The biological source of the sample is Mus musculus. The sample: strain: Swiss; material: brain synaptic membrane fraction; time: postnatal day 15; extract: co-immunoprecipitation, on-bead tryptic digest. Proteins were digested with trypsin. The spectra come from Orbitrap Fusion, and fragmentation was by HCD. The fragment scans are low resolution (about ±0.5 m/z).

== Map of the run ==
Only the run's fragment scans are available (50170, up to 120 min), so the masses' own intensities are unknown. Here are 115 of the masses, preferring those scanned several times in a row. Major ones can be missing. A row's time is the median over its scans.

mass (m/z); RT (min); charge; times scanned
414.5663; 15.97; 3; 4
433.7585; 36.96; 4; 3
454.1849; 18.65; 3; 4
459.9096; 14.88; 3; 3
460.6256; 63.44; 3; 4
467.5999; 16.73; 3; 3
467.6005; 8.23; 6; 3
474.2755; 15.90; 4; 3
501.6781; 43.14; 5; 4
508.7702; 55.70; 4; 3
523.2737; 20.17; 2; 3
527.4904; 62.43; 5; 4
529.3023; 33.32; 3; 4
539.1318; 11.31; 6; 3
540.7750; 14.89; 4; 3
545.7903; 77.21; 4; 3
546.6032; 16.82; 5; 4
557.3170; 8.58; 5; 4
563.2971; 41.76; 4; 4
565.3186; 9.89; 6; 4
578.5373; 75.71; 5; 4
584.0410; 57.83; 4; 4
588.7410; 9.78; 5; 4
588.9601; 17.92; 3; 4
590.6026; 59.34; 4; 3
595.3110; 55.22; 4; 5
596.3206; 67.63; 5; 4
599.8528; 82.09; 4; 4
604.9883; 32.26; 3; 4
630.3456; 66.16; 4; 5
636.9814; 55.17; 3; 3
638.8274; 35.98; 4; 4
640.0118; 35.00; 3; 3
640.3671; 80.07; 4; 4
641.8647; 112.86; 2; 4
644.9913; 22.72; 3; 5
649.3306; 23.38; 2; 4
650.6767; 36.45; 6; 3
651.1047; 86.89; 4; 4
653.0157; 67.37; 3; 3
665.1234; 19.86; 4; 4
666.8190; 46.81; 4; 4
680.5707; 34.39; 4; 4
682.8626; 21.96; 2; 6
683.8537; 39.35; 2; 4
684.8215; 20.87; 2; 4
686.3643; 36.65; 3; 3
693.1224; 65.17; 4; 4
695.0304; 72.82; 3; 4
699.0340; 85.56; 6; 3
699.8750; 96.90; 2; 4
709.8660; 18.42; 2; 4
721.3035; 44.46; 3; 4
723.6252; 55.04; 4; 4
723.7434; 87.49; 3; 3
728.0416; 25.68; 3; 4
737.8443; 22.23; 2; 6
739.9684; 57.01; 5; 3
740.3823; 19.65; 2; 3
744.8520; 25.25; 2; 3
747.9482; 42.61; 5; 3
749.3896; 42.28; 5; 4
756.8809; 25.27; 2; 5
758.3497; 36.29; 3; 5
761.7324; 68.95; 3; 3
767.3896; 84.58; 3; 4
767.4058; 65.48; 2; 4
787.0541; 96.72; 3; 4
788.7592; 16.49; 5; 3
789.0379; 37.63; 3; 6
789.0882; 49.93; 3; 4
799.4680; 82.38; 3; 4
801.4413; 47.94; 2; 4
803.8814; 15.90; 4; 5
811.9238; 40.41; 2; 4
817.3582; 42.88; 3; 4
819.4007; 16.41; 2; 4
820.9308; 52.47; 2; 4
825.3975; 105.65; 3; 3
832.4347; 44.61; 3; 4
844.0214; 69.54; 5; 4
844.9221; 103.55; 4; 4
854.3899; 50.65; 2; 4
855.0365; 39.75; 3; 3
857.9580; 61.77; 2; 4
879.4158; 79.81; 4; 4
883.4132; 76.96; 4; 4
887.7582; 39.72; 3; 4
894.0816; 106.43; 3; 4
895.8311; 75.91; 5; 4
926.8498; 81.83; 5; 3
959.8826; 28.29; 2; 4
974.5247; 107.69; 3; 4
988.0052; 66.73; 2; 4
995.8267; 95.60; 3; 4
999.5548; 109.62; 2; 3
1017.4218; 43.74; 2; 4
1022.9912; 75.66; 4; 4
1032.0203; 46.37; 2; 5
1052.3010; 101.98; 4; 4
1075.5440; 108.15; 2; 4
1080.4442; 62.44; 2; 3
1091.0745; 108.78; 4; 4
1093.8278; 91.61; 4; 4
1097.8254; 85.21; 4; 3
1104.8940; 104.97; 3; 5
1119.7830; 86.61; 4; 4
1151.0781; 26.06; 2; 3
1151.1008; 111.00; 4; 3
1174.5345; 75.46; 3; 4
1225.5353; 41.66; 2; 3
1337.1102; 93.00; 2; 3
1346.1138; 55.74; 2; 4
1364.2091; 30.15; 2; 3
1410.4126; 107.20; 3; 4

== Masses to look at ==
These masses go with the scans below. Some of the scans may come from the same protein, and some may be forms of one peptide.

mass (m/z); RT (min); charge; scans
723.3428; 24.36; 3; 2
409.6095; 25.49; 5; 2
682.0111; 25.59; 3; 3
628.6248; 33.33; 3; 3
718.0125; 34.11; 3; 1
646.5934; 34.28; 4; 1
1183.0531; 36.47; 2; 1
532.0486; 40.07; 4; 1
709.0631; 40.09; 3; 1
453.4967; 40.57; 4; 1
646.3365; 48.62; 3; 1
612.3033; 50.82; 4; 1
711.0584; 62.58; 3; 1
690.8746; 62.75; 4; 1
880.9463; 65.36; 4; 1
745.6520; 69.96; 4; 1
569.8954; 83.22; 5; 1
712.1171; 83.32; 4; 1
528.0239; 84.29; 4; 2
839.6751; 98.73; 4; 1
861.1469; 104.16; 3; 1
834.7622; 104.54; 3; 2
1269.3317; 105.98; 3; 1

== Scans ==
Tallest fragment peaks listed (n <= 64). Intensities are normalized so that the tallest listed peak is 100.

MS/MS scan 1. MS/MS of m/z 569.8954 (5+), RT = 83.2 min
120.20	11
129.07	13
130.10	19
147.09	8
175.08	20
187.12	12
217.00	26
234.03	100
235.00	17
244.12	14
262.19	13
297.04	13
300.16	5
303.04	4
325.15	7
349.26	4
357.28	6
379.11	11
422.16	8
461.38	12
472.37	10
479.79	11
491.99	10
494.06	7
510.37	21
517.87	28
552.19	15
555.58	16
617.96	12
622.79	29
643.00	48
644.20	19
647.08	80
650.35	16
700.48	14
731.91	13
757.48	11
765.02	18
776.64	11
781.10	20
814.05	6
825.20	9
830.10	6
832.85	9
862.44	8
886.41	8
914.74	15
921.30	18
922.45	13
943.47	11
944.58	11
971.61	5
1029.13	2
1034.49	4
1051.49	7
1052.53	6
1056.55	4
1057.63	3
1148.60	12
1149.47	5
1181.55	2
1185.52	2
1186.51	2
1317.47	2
Peptide candidates:
1. NFPFERLYDLNHNEIGELIRMPK: secure, 99%
From: U5 small nuclear ribonucleoprotein 200 kDa helicase (Snrnp200, Q6P4T2)
Peaks accounted for:
  120.20 imm F
  129.07 y1-H2O
  130.10 y1-NH3
  147.09 y1
  234.03 a2
  244.12 y2
  262.19 b2
  357.28 y3-H2O
  379.11 y6++
  472.37 y8++
  479.79 y12+++
  517.87 y13+++
  555.58 y14+++
  650.35 y11++
  757.48 y6
  765.02 b12-H2O++
  781.10 y19+++
  832.85 y14++
  943.47 y8
  1056.55 y9
  1057.63 y9 iso1
  1185.52 y10

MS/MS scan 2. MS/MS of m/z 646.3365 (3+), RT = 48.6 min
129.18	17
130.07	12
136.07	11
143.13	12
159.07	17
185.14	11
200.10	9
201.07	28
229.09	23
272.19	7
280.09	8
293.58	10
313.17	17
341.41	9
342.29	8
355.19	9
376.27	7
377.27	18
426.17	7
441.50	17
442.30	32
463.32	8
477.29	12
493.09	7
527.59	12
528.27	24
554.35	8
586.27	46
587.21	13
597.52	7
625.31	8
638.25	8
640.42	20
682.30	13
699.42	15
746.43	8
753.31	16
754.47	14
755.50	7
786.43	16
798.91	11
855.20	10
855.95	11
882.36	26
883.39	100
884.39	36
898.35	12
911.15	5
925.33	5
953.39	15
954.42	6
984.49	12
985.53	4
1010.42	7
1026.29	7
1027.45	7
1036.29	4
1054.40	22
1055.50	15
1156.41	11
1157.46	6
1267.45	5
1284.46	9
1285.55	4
Peptide candidates:
1. ARGGWPGAEATPSLPLGGSR: secure, 99%
From: Transcription factor BTF3 (Btf3, Q64152)
Peaks accounted for:
  143.13 b3++
  159.07 imm W
  200.10 a2
  293.58 y6++
  313.17 b6++
  376.27 y4
  377.27 b8++
  477.29 b10++
  528.27 b5 or y11++
  586.27 y6
  587.21 y6 iso1
  625.31 b6
  640.42 precursor-H2O+++
  682.30 b7
  699.42 y7
  753.31 b8
  786.43 y8
  798.91 y16++
  855.20 y18++
  882.36 b9
  883.39 y9
  884.39 y9 iso1
  953.39 b10
  954.42 b10 iso1
  984.49 y10
  985.53 y10 iso1
  1054.40 b11

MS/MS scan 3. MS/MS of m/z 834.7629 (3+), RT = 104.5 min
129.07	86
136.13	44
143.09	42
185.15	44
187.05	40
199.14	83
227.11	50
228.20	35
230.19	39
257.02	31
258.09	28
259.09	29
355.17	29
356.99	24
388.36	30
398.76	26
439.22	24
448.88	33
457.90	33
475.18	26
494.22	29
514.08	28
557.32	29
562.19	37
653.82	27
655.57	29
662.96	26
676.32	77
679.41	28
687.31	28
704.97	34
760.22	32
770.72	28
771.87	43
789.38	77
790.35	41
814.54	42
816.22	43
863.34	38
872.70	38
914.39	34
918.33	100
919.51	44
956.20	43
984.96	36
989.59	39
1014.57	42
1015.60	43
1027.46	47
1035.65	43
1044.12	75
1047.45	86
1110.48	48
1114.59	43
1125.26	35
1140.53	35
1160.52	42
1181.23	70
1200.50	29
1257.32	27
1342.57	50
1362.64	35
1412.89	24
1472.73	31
Peptide candidates:
1. AASDANLDRLLSDLEELNSSIQK: secure, 99%
From: Coiled-coil domain containing 28A (Ccdc28a, Q3UFK1)
Peaks accounted for:
  129.07 y1-H2O
  143.09 b2
  230.19 b3
  388.36 y3
  457.90 b9++
  475.18 y4
  514.08 b10++
  562.19 y5
  662.96 b13-H2O++
  676.32 y6
  789.38 y7
  790.35 y7 iso1
  914.39 b9
  918.33 y8
  919.51 y8 iso1
  1014.57 b19++
  1027.46 b10
  1044.12 y18++
  1047.45 y9
  1114.59 b21++
  1140.53 b11
  1160.52 y10
  1342.57 b13
  1362.64 y12

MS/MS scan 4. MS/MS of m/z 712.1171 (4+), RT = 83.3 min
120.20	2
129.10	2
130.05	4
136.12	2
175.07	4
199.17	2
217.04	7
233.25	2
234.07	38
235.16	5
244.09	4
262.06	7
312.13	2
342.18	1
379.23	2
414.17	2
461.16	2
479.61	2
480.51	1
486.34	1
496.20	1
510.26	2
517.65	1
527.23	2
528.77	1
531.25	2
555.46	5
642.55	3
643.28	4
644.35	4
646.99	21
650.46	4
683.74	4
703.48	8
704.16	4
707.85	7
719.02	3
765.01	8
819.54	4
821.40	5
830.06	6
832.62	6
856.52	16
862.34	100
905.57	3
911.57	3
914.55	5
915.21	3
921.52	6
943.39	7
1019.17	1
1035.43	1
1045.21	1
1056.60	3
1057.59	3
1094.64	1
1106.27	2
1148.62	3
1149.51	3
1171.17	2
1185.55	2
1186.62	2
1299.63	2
Same neutral mass as scan 1, in a different charge state and at about the same time. The peaks in common include scan 1's b2, y9, y11++ and y14++.
Peptide candidates:
1. NFPFERLYDLNHNEIGELIRMPK: secure, 99%
From: U5 small nuclear ribonucleoprotein 200 kDa helicase (Snrnp200, Q6P4T2)
Peaks accounted for:
  120.20 imm F
  129.10 y1-H2O
  130.05 y1-NH3
  136.12 imm Y
  234.07 a2
  262.06 b2
  644.35 y5
  650.46 y11++
  719.02 y12++
  832.62 y14++
  856.52 y21-H2O+++ or y21-NH3+++
  862.34 y21+++
  1056.60 y9
  1106.27 y18++
  1299.63 y11

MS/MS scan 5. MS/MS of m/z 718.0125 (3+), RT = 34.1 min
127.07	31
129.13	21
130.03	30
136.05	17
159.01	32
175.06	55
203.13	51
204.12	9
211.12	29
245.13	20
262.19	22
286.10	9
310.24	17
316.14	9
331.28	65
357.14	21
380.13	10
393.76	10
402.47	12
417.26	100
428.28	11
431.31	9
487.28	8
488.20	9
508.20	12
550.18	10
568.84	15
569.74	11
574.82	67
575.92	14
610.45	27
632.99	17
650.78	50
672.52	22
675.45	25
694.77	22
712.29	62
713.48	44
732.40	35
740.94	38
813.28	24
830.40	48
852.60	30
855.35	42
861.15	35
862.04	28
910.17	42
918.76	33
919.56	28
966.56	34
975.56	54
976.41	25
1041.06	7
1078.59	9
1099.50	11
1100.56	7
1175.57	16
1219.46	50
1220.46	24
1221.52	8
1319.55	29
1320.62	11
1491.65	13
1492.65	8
Peptide candidates:
1. AMLDQLMGTSRDGDTTRQR: secure, 99%
From: Putative RNA-binding protein Luc7-like 2 (Luc7l2, Q7TNC4)
Peaks accounted for:
  175.06 y1
  203.13 b2
  286.10 y2-NH3
  316.14 b3
  331.28 y5++
  417.26 y7++
  574.82 y15+++
  650.78 y17+++
  672.52 b6
  675.45 y12++
  712.29 precursor-H2O+++
  740.94 y13++
  861.15 y15++
  918.76 y16++
  975.56 y17++
  1041.06 y18++
  1319.55 b12
  1320.62 b12 iso1
  1491.65 b14
  1492.65 b14 iso1

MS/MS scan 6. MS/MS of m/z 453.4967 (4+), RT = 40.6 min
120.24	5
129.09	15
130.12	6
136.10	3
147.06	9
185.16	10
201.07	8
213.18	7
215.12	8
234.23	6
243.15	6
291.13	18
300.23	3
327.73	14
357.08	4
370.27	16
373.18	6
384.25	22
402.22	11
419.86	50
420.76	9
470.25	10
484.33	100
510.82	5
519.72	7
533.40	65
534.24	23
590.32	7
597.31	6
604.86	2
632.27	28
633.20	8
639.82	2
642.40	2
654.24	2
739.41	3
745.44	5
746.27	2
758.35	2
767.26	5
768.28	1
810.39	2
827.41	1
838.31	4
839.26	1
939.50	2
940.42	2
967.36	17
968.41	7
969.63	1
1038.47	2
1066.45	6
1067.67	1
Peptide candidates:
1. SRTHDGLAEVLVLEGSK: secure, 99%
From: APC membrane recruitment protein 2 (Amer2, Q8CCJ4)
Peaks accounted for:
  129.09 y1-H2O
  147.06 y1
  234.23 y2
  291.13 y3
  327.73 b6++
  373.18 y7++
  384.25 b7++
  402.22 y4-H2O
  419.86 b8++
  484.33 b9++
  533.40 y5
  534.24 y5 iso1
  590.32 b11++
  597.31 b5
  632.27 y6
  633.20 y6 iso1
  639.82 b12++
  654.24 b6
  739.41 a7
  745.44 y7
  746.27 y7 iso1
  767.26 b7
  768.28 b7 iso1
  838.31 b8
  839.26 b8 iso1
  967.36 b9
  968.41 b9 iso1
  1066.45 b10

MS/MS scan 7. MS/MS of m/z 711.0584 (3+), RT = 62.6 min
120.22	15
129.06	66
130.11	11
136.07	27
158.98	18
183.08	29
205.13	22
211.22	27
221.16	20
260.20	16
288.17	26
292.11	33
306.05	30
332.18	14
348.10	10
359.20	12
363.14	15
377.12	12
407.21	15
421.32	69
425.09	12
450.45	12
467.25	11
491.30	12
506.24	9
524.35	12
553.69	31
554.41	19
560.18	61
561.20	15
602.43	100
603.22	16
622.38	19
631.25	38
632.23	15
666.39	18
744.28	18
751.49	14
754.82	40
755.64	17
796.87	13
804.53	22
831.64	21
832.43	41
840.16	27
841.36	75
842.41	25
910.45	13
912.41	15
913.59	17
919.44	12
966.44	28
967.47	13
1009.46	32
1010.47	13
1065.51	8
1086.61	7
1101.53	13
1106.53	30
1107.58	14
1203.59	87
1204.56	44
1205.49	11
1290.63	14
Peptide candidates:
1. FGTFALYKPPPAPLAPSTAGK: secure, 99%
From: Chromobox protein homolog 6 (Cbx6, Q9DBY5)
Peaks accounted for:
  129.06 y1-H2O
  136.07 imm Y
  205.13 b2
  306.05 b3
  421.32 y9++
  425.09 a4
  506.24 b5-H2O
  553.69 y12++
  560.18 y6
  561.20 y6 iso1
  602.43 y13++
  631.25 y7
  632.23 y7 iso1
  666.39 y14++
  744.28 y8
  804.53 y16++
  840.16 y17++
  841.36 y9
  842.41 y9 iso1
  910.45 b8-H2O
  912.41 y10
  913.59 y18++
  1009.46 y11
  1010.47 y11 iso1
  1106.53 y12
  1107.58 y12 iso1
  1203.59 y13
  1204.56 y13 iso1
  1290.63 b12

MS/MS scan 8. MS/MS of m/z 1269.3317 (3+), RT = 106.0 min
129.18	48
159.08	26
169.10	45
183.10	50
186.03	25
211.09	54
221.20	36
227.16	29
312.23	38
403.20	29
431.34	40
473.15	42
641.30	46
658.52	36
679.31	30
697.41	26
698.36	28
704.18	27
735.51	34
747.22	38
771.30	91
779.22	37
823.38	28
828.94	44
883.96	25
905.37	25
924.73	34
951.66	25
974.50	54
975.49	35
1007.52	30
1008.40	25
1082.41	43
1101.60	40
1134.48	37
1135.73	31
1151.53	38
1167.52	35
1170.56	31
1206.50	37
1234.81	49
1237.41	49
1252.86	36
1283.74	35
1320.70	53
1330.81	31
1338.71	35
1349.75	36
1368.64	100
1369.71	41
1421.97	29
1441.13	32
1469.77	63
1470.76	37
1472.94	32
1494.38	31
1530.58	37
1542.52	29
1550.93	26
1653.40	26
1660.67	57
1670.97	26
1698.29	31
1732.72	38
Peptide candidates: no confident match

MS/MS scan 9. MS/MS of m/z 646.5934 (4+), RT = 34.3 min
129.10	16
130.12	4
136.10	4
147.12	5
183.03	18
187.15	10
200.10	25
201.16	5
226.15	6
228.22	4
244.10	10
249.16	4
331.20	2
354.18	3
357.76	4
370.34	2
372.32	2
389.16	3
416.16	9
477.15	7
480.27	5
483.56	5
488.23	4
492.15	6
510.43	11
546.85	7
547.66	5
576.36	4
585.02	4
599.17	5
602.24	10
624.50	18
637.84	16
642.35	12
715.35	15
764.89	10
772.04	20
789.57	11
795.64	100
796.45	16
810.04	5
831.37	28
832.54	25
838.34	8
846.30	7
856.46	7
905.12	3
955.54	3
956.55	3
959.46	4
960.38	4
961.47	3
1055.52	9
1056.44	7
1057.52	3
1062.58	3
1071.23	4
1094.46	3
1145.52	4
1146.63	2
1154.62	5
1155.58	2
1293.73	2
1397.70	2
Peptide candidates:
1. AQAEALRISDVHFSVKPSASASSPK: secure, 99%
From: Chromobox protein homolog 6 (Cbx6, Q9DBY5)
Peaks accounted for:
  129.10 y1-H2O
  147.12 y1
  183.03 b2-NH3
  200.10 b2
  226.15 y2-H2O
  244.10 y2
  331.20 y3
  416.16 y9++
  510.43 y15+++
  576.36 y6
  642.35 precursor-H2O++++
  715.35 y14++
  764.89 y15++
  772.04 y22+++
  789.57 y23-H2O+++
  795.64 y23+++
  831.37 y9
  959.46 y10
  1055.52 b10
  1056.44 b10 iso1
  1145.52 y12
  1146.63 y12 iso1
  1154.62 b11
  1155.58 b11 iso1

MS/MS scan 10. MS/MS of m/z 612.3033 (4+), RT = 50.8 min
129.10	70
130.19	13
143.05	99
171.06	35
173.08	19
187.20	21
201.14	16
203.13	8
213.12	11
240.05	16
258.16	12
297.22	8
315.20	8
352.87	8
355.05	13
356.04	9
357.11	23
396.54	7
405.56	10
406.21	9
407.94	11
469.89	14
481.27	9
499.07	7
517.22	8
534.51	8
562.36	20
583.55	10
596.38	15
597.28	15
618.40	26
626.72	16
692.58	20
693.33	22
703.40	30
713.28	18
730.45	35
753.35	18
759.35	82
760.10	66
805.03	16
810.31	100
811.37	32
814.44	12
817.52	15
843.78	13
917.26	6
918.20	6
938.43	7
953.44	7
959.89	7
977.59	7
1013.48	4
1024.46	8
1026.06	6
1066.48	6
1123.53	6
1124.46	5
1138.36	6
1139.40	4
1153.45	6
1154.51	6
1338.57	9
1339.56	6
Peptide candidates:
1. GLSLSRFSW[Dioxidation]GAEGQKPGFGYGGR: favoured, 80%
From: Isoform 4 of Myelin basic protein (Mbp, P04370-4) (or a close relative), if the peptide is right
Peaks accounted for:
  143.05 a2
  171.06 b2
  240.05 b3-H2O
  258.16 b3
  357.11 y7++
  405.56 y8++
  469.89 y9++
  562.36 y11++ or b10++
  596.38 b6-H2O
  597.28 b6-NH3
  626.72 y12++
  713.28 y7
  730.45 y20+++
  759.35 y21+++
  810.31 y8
  811.37 y8 iso1
  843.78 y16++
  917.26 y17++
  938.43 y9
  1138.36 y21++

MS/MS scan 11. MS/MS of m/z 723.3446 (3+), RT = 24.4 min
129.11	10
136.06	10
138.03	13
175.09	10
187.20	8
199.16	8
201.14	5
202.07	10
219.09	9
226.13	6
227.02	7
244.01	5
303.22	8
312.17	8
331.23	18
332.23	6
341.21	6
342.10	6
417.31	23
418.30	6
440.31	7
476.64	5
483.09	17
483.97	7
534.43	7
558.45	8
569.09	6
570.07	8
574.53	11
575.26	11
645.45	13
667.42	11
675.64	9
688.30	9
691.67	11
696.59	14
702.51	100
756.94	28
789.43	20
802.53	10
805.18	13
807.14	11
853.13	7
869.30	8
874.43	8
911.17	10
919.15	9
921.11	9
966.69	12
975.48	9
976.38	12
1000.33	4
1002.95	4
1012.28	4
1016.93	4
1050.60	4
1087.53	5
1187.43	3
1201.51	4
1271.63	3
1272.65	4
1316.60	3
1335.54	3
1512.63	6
Against scan 5, the neutral mass is about 16.00 Da heavier. Recurring here: scan 5's y1, y5++, y7++, y12++, y16++ and y17++. Shifted by that mass: that scan's b2 to 219.09, b6 to 688.30, b12 to 1335.54.
Peptide candidates:
1. AM[Oxidation]LDQLMGTSRDGDTTRQR: secure, 99%
From: Putative RNA-binding protein Luc7-like 2 (Luc7l2, Q7TNC4)
Peaks accounted for:
  175.09 y1
  201.14 b2-H2O
  219.09 b2
  303.22 y2
  331.23 y5++
  417.31 y7++
  575.26 b5
  675.64 y12++
  688.30 b6
  696.59 b13++
  805.18 b15++
  919.15 y16++
  966.69 y17-H2O++
  975.48 y17++
  1087.53 y9-NH3
  1335.54 b12

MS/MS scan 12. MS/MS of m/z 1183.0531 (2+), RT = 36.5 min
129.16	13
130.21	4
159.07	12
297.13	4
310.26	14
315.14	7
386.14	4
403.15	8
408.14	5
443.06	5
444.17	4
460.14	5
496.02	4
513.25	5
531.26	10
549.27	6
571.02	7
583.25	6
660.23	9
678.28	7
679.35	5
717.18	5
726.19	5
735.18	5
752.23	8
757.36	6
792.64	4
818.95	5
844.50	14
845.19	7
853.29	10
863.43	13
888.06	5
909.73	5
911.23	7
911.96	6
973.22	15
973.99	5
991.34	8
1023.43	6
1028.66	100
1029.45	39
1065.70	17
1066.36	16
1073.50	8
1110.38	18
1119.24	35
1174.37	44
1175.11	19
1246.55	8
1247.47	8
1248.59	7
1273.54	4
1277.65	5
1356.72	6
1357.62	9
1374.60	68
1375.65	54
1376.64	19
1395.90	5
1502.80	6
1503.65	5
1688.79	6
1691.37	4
Peptide candidates:
1. FSWGAEGQKPGFGYGGRASDYK: secure, 99%
From: Isoform 4 of Myelin basic protein (Mbp, P04370-4) (or a close relative)
Peaks accounted for:
  129.16 y1-H2O
  159.07 imm W
  310.26 y2
  403.15 b3-H2O
  408.14 y3-NH3
  460.14 b4-H2O
  531.26 b5-H2O
  549.27 b5
  583.25 y5
  660.23 b6-H2O
  678.28 b6
  717.18 b7-H2O
  735.18 b7
  844.50 y16++
  845.19 b8-H2O
  853.29 y8
  863.43 b8
  973.22 y19++ or b9-H2O
  991.34 b9
  1028.66 b20++
  1066.36 y20++
  1073.50 y10
  1110.38 b21++
  1174.37 precursor-H2O++
  1277.65 y12
  1356.72 y13-H2O
  1357.62 y13-NH3
  1374.60 y13
  1375.65 y13 iso1
  1502.80 y14
  1503.65 y14 iso1

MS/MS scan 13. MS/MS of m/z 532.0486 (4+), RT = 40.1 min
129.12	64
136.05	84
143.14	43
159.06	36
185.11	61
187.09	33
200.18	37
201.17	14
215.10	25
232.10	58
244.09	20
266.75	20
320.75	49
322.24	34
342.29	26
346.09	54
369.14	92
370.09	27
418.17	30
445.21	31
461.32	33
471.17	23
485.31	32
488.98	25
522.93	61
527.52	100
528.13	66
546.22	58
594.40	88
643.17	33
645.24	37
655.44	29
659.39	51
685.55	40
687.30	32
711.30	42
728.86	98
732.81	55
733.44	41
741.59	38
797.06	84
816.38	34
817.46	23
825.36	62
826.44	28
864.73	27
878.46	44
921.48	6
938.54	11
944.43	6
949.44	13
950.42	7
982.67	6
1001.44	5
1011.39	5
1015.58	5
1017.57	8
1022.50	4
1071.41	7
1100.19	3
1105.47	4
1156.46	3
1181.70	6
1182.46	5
Peptide candidates:
1. AQLRELNITAAKEIEVGGGR: secure, 99%
From: Small ribosomal subunit protein eS7 (Rps7, P62082)
Peaks accounted for:
  215.10 y2-NH3
  232.10 y2
  346.09 y4
  445.21 y5
  527.52 precursor-H2O++++
  594.40 y12++
  655.44 b12++
  685.55 y19+++
  687.30 y7
  711.30 b6
  816.38 y8
  817.46 y8 iso1
  825.36 b7
  826.44 b7 iso1
  921.48 b8-NH3
  938.54 b8 or b18-H2O++
  944.43 y9
  1015.58 y10
  1022.50 b9-NH3
  1181.70 b11

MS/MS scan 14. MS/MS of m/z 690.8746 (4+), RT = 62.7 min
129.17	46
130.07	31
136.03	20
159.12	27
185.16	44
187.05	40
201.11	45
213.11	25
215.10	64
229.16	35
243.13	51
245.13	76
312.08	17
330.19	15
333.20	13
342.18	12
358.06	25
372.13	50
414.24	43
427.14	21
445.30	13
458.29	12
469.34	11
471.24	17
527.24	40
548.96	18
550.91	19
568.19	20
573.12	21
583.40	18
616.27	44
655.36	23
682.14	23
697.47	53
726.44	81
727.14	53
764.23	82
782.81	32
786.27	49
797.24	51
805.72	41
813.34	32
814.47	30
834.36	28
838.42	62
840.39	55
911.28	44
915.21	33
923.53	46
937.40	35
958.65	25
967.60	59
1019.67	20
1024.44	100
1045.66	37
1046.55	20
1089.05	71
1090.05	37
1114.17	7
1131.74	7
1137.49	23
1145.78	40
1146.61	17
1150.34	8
Peptide candidates:
1. IEEVLSGVLDTELRYKPDLKEASR: probable, 90%
From: Protein SON (Son, Q9QX47)
Peaks accounted for:
  136.03 imm Y
  215.10 a2
  243.13 b2
  333.20 y3
  372.13 b3
  445.30 y4-NH3
  458.29 y8++
  471.24 b4
  616.27 b16+++
  682.14 y11++
  697.47 y18+++
  726.44 y19+++
  764.23 y20+++
  797.24 y21+++
  840.39 y22+++
  911.28 y15++
  923.53 b16++
  958.65 y16-H2O++
  967.60 y16++
  1045.66 y18++
  1089.05 y19++
  1145.78 y20++
  1150.34 b20++

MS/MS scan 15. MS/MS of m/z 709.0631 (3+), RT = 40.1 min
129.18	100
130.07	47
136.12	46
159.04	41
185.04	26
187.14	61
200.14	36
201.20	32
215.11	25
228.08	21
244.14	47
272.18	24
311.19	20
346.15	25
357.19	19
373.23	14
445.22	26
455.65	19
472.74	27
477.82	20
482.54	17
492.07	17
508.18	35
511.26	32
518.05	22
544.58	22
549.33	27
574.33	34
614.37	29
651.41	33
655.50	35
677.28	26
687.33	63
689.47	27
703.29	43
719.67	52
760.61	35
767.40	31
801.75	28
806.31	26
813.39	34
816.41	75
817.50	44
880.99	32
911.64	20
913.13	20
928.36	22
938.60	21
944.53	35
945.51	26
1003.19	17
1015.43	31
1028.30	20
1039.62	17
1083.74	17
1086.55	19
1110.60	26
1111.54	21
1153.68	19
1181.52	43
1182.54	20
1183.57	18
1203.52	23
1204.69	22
Same neutral mass as scan 13, in a different charge state and at about the same time. Shared peaks include that scan's b11, b12++, y4, y5, y7, y8, y9 and y10.
Peptide candidates:
1. AQLRELNITAAKEIEVGGGR: secure, 99%
From: Small ribosomal subunit protein eS7 (Rps7, P62082)
Peaks accounted for:
  200.14 b2
  215.11 y2-NH3
  272.18 y3-NH3
  346.15 y4
  445.22 y5
  508.18 y10++
  518.05 b14+++
  574.33 y6
  655.50 b12++
  687.33 y7
  703.29 precursor-H2O+++
  719.67 b13++
  767.40 b14-H2O++
  816.41 y8
  817.50 y8 iso1
  938.60 b8 or b18-H2O++
  944.53 y9
  945.51 y9 iso1
  1015.43 y10
  1039.62 b9
  1086.55 y11
  1110.60 b10
  1111.54 b10 iso1
  1181.52 b11
  1182.54 b11 iso1

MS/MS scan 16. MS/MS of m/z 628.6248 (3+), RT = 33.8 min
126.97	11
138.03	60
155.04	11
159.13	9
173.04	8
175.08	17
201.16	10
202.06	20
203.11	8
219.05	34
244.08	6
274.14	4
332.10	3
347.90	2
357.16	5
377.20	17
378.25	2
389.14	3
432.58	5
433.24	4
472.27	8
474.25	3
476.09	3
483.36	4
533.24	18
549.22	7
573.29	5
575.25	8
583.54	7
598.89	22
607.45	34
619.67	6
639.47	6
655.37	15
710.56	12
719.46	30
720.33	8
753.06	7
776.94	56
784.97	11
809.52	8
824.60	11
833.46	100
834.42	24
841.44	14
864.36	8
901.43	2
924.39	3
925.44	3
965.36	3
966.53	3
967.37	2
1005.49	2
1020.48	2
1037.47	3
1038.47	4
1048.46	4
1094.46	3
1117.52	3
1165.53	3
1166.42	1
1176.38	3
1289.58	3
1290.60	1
Compared with scan 11, this peptide measures about 284.16 Da lighter. Recurring here: scan 11's b2, b5 and y1. Moved by the same mass, divided by the ion's charge: scan 11's y16++ to 776.94 (y14++ here), y17++ to 833.46 (y15++ here).
Peptide candidates:
1. AM[Oxidation]LDQLMGTSRDGDTTR: secure, 99%
From: Putative RNA-binding protein Luc7-like 2 (Luc7l2, Q7TNC4)
Peaks accounted for:
  175.08 y1
  201.16 b2-H2O
  219.05 b2
  332.10 b3
  377.20 y3
  378.25 y3 iso1
  533.24 y10++ or b10++
  549.22 y5
  575.25 b5
  598.89 y11++
  655.37 y12++
  710.56 y13-H2O++
  719.46 y13++
  776.94 y14++
  824.60 y15-H2O++
  833.46 y15++
  1048.46 y10-NH3

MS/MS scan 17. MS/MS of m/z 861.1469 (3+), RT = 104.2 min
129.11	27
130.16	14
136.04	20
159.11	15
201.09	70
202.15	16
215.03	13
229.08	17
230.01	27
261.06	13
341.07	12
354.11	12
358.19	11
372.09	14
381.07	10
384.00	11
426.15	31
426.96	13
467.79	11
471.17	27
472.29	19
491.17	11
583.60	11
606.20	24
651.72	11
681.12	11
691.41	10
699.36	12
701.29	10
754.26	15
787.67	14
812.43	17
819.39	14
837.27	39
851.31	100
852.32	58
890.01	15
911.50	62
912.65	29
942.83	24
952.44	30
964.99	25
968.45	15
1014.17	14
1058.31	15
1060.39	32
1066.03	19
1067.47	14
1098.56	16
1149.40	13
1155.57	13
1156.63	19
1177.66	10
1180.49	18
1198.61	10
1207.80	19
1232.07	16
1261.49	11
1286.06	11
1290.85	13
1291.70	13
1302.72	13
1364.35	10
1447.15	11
Peptide candidates:
1. KETLVQLVPFFVDITPPGEPLNK: secure, 99%
From: Sorting nexin-29 (Snx29, Q9D3S3)
Peaks accounted for:
  129.11 y1-H2O
  230.01 a2
  261.06 y2
  426.15 y8++
  471.17 y4
  651.72 b11++
  699.36 b6
  701.29 b12++
  754.26 y7
  787.67 y14++
  812.43 b7
  851.31 y8
  852.32 y8 iso1
  911.50 b8
  912.65 b8 iso1
  952.44 y9
  1155.57 b10
  1180.49 y11
  1302.72 b11

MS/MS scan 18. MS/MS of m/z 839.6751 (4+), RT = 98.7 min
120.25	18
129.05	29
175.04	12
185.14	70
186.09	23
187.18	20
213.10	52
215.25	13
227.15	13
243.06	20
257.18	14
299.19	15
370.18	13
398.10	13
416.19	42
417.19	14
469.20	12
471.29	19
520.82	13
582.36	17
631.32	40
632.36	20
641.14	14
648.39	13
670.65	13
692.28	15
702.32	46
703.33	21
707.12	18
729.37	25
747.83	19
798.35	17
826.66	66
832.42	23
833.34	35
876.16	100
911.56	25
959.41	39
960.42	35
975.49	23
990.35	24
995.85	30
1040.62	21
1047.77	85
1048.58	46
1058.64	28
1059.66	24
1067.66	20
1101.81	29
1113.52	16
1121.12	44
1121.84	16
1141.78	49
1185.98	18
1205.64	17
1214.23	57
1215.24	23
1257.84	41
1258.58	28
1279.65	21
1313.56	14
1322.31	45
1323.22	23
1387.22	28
Peptide candidates:
1. VLAGGALEESGEFDDLVSALRSGEVFDKDLSK selected as M+2: probable, 90%
From: Disheveled-associated activator of morphogenesis 2 (Daam2, Q80U19)
Peaks accounted for:
  120.25 imm F
  129.05 y1-H2O
  185.14 a2
  213.10 b2
  398.10 b5
  469.20 b6
  582.36 b7
  747.83 y20+++ or y13++
  826.66 y15++
  876.16 y16++
  990.35 y18++
  1047.77 y19++
  1113.52 b12
  1121.12 y20++
  1185.98 y21++
  1214.23 y22++
  1257.84 y23++
  1322.31 y24++

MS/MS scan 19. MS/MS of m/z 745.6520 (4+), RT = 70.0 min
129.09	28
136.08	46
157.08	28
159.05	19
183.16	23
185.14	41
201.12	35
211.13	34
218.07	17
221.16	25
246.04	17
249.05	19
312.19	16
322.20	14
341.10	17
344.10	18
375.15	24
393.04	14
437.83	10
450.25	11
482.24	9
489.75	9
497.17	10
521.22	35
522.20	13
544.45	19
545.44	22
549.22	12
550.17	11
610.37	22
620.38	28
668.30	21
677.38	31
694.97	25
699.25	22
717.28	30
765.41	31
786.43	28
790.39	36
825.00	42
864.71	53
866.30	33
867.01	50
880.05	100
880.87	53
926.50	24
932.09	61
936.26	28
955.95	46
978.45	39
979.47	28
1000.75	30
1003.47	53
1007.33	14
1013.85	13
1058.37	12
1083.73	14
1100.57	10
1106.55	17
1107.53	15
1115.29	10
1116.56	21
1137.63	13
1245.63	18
Peptide candidates:
1. QALEPKSSHQLKSLPSTYLFYPFPAK selected as M+2: outside chance, 25%
From: Uncharacterized protein (Gm20276, Q8C300), if the peptide is right
Peaks accounted for:
  129.09 y1-H2O
  136.08 imm Y
  183.16 b2-NH3
  218.07 y2
  489.75 b9++
  521.22 b5-H2O
  522.20 b5-H2O iso1
  549.22 b15+++
  610.37 b11++
  866.30 b16++
  880.05 y15++
  978.45 b9
  979.47 b9 iso1
  1000.75 y17++
  1106.55 b10
  1107.53 b10 iso1

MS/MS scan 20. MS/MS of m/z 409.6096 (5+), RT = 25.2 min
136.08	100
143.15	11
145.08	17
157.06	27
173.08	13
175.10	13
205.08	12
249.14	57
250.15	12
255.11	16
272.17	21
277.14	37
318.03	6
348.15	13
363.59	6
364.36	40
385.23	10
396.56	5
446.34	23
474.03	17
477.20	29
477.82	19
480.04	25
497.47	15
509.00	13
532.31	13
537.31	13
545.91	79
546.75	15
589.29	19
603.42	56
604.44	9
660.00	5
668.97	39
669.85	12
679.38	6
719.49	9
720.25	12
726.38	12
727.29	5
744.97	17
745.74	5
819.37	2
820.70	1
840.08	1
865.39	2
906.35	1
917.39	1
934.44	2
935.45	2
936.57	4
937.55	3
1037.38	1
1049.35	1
Peptide candidates:
1. YLATASTMDHARHGFLPR: secure, 99%
From: Isoform 4 of Myelin basic protein (Mbp, P04370-4) (or a close relative)
Peaks accounted for:
  136.08 imm Y
  157.06 y1-H2O
  175.10 y1
  249.14 a2
  255.11 y2-NH3
  272.17 y2
  277.14 b2
  348.15 b3
  364.36 y9+++
  385.23 y3
  446.34 y11+++
  477.82 b9++
  480.04 y12+++ or b13-H2O+++
  509.00 y13+++
  532.31 y4
  537.31 b10-H2O++ or y9-NH3++
  545.91 y9++
  589.29 y5
  603.42 y10++
  668.97 y11++
  719.49 y12++ or b13-H2O++
  726.38 y6
  727.29 y6 iso1
  865.39 y7-NH3
  936.57 y8-NH3
  937.55 y8-NH3 iso1

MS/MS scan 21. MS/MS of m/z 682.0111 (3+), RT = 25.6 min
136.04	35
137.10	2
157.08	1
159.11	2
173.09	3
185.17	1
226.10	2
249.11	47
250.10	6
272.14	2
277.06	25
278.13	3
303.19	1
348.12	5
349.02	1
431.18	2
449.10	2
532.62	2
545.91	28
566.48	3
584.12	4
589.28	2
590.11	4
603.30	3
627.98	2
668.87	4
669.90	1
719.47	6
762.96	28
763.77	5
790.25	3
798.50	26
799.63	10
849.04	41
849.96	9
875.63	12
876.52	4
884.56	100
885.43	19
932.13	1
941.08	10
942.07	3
The same neutral mass as scan 20, at another charge and at about the same time. The peaks in common include that scan's b2, b3, y9++, y10++ and y11++.
Peptide candidates:
1. YLATASTMDHARHGFLPR: secure, 99%
From: Isoform 4 of Myelin basic protein (Mbp, P04370-4) (or a close relative)
Peaks accounted for:
  136.04 imm Y
  249.11 a2
  277.06 b2
  348.12 b3
  431.18 b4-H2O
  545.91 y9++
  566.48 y15+++
  590.11 y16+++
  603.30 y10++
  668.87 y11++
  762.96 y13++
  798.50 y14++
  849.04 y15++
  875.63 y16-H2O++
  884.56 y16++
  941.08 y17++

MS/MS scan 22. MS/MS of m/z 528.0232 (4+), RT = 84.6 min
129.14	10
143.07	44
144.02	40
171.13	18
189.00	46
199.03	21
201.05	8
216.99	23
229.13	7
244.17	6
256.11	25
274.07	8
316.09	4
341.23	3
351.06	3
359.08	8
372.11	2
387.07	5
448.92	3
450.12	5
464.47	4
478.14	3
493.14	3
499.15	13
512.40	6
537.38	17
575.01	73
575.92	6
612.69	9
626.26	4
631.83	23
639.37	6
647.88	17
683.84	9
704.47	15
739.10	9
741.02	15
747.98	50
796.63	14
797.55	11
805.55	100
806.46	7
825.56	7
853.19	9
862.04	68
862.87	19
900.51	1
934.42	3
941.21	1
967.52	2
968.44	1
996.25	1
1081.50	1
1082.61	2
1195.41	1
Peptide candidates:
1. IMAPPERDLSPSEGDVAPPK selected as M+3: probable, 90%
From: Capping protein inhibiting regulator of actin like (Cracdl, E9Q3M9)
Peaks accounted for:
  129.14 y1-H2O
  171.13 y3++
  216.99 a2
  244.17 y2
  256.11 y5++ or b5++
  316.09 b3
  341.23 y3
  499.15 y10++
  512.40 b9++
  626.26 y6
  639.37 b6
  647.88 b12++
  741.02 b14++

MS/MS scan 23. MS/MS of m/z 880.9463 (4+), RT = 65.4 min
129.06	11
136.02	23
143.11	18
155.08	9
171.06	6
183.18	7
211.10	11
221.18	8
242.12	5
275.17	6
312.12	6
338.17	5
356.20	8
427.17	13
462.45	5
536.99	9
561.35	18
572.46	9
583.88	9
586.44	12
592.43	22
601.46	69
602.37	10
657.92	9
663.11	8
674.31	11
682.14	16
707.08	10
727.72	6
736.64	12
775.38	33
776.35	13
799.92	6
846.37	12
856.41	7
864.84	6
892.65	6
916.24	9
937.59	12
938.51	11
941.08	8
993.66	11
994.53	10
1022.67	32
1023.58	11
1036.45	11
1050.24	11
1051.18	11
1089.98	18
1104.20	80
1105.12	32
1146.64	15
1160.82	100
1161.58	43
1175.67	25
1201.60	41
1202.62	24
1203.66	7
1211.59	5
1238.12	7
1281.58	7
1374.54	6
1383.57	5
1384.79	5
Peptide candidates:
1. YGPQFTLQHVPDYRQNVYIPGSNATLTNAAGK: probable, 90%
From: Protocadherin gamma-C3 (Pcdhgc3, Q91XX1)
Peaks accounted for:
  129.06 y1-H2O
  136.02 imm Y
  221.18 b2
  275.17 y3
  338.17 y7++
  536.99 b9++
  561.35 y6
  586.44 b10++
  601.46 y13++
  657.92 y14++
  674.31 y7
  682.14 b17+++
  736.64 b18+++
  775.38 y8
  776.35 y8 iso1
  846.37 y9
  916.24 b24+++ or b15++
  1022.67 b17++
  1104.20 b18++
  1160.82 b19++
  1175.67 y22++
  1201.60 y13
  1202.62 y13 iso1
  1281.58 b22++
  1383.57 b12

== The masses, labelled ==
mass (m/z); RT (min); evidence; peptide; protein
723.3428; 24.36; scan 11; AM[Oxidation]LDQLMGTSRDGDTTRQR; Luc7l2
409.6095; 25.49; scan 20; YLATASTMDHARHGFLPR; Mbp (or a close relative)
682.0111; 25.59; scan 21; YLATASTMDHARHGFLPR; Mbp (or a close relative)
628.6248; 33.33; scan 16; AM[Oxidation]LDQLMGTSRDGDTTR; Luc7l2
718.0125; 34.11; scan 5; AMLDQLMGTSRDGDTTRQR; Luc7l2
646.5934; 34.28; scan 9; AQAEALRISDVHFSVKPSASASSPK; Cbx6
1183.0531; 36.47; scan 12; FSWGAEGQKPGFGYGGRASDYK; Mbp (or a close relative)
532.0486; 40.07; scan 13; AQLRELNITAAKEIEVGGGR; Rps7
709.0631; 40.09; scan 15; AQLRELNITAAKEIEVGGGR; Rps7
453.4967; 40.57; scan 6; SRTHDGLAEVLVLEGSK; Amer2
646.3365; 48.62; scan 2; ARGGWPGAEATPSLPLGGSR; Btf3
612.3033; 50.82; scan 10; GLSLSRFSW[Dioxidation]GAEGQKPGFGYGGR (uncertain); Mbp (or a close relative), if the peptide is right
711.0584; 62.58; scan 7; FGTFALYKPPPAPLAPSTAGK; Cbx6
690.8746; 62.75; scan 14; IEEVLSGVLDTELRYKPDLKEASR; Son
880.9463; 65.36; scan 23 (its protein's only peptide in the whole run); YGPQFTLQHVPDYRQNVYIPGSNATLTNAAGK; Pcdhgc3 (rests on one peptide)
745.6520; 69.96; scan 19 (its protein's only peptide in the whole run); QALEPKSSHQLKSLPSTYLFYPFPAK selected as M+2 (only a guess); Uncharacterized protein (Q8C300), if the peptide is right (rests on one peptide)
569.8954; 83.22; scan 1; NFPFERLYDLNHNEIGELIRMPK; Snrnp200
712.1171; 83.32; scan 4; NFPFERLYDLNHNEIGELIRMPK; Snrnp200
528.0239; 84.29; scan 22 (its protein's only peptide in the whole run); IMAPPERDLSPSEGDVAPPK selected as M+3; Cracdl (rests on one peptide)
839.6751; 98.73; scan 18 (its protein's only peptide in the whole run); VLAGGALEESGEFDDLVSALRSGEVFDKDLSK selected as M+2; Daam2 (rests on one peptide)
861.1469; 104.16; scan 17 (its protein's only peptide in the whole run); KETLVQLVPFFVDITPPGEPLNK; Snx29 (rests on one peptide)
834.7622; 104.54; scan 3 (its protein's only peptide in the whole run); AASDANLDRLLSDLEELNSSIQK; Ccdc28a (rests on one peptide)
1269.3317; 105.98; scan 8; unknown; -

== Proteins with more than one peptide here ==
- Scans 5, 11 and 16: 2 peptides of Putative RNA-binding protein Luc7-like 2 (Luc7l2, Q7TNC4). These scans cover residues 9-27 of its 392 residues.
- Scans 7 and 9: 2 peptides of Chromobox protein homolog 6 (Cbx6, Q9DBY5). These scans cover residues 85-109 and 229-249 of its 414 residues.
- Scans 12, 20 and 21: 2 peptides of Isoform 4 of Myelin basic protein (Mbp, P04370-4). These scans cover residues 13-30 and 138-159 of its 195 residues. Each could also come from a close relative. Scan 10 may belong here too.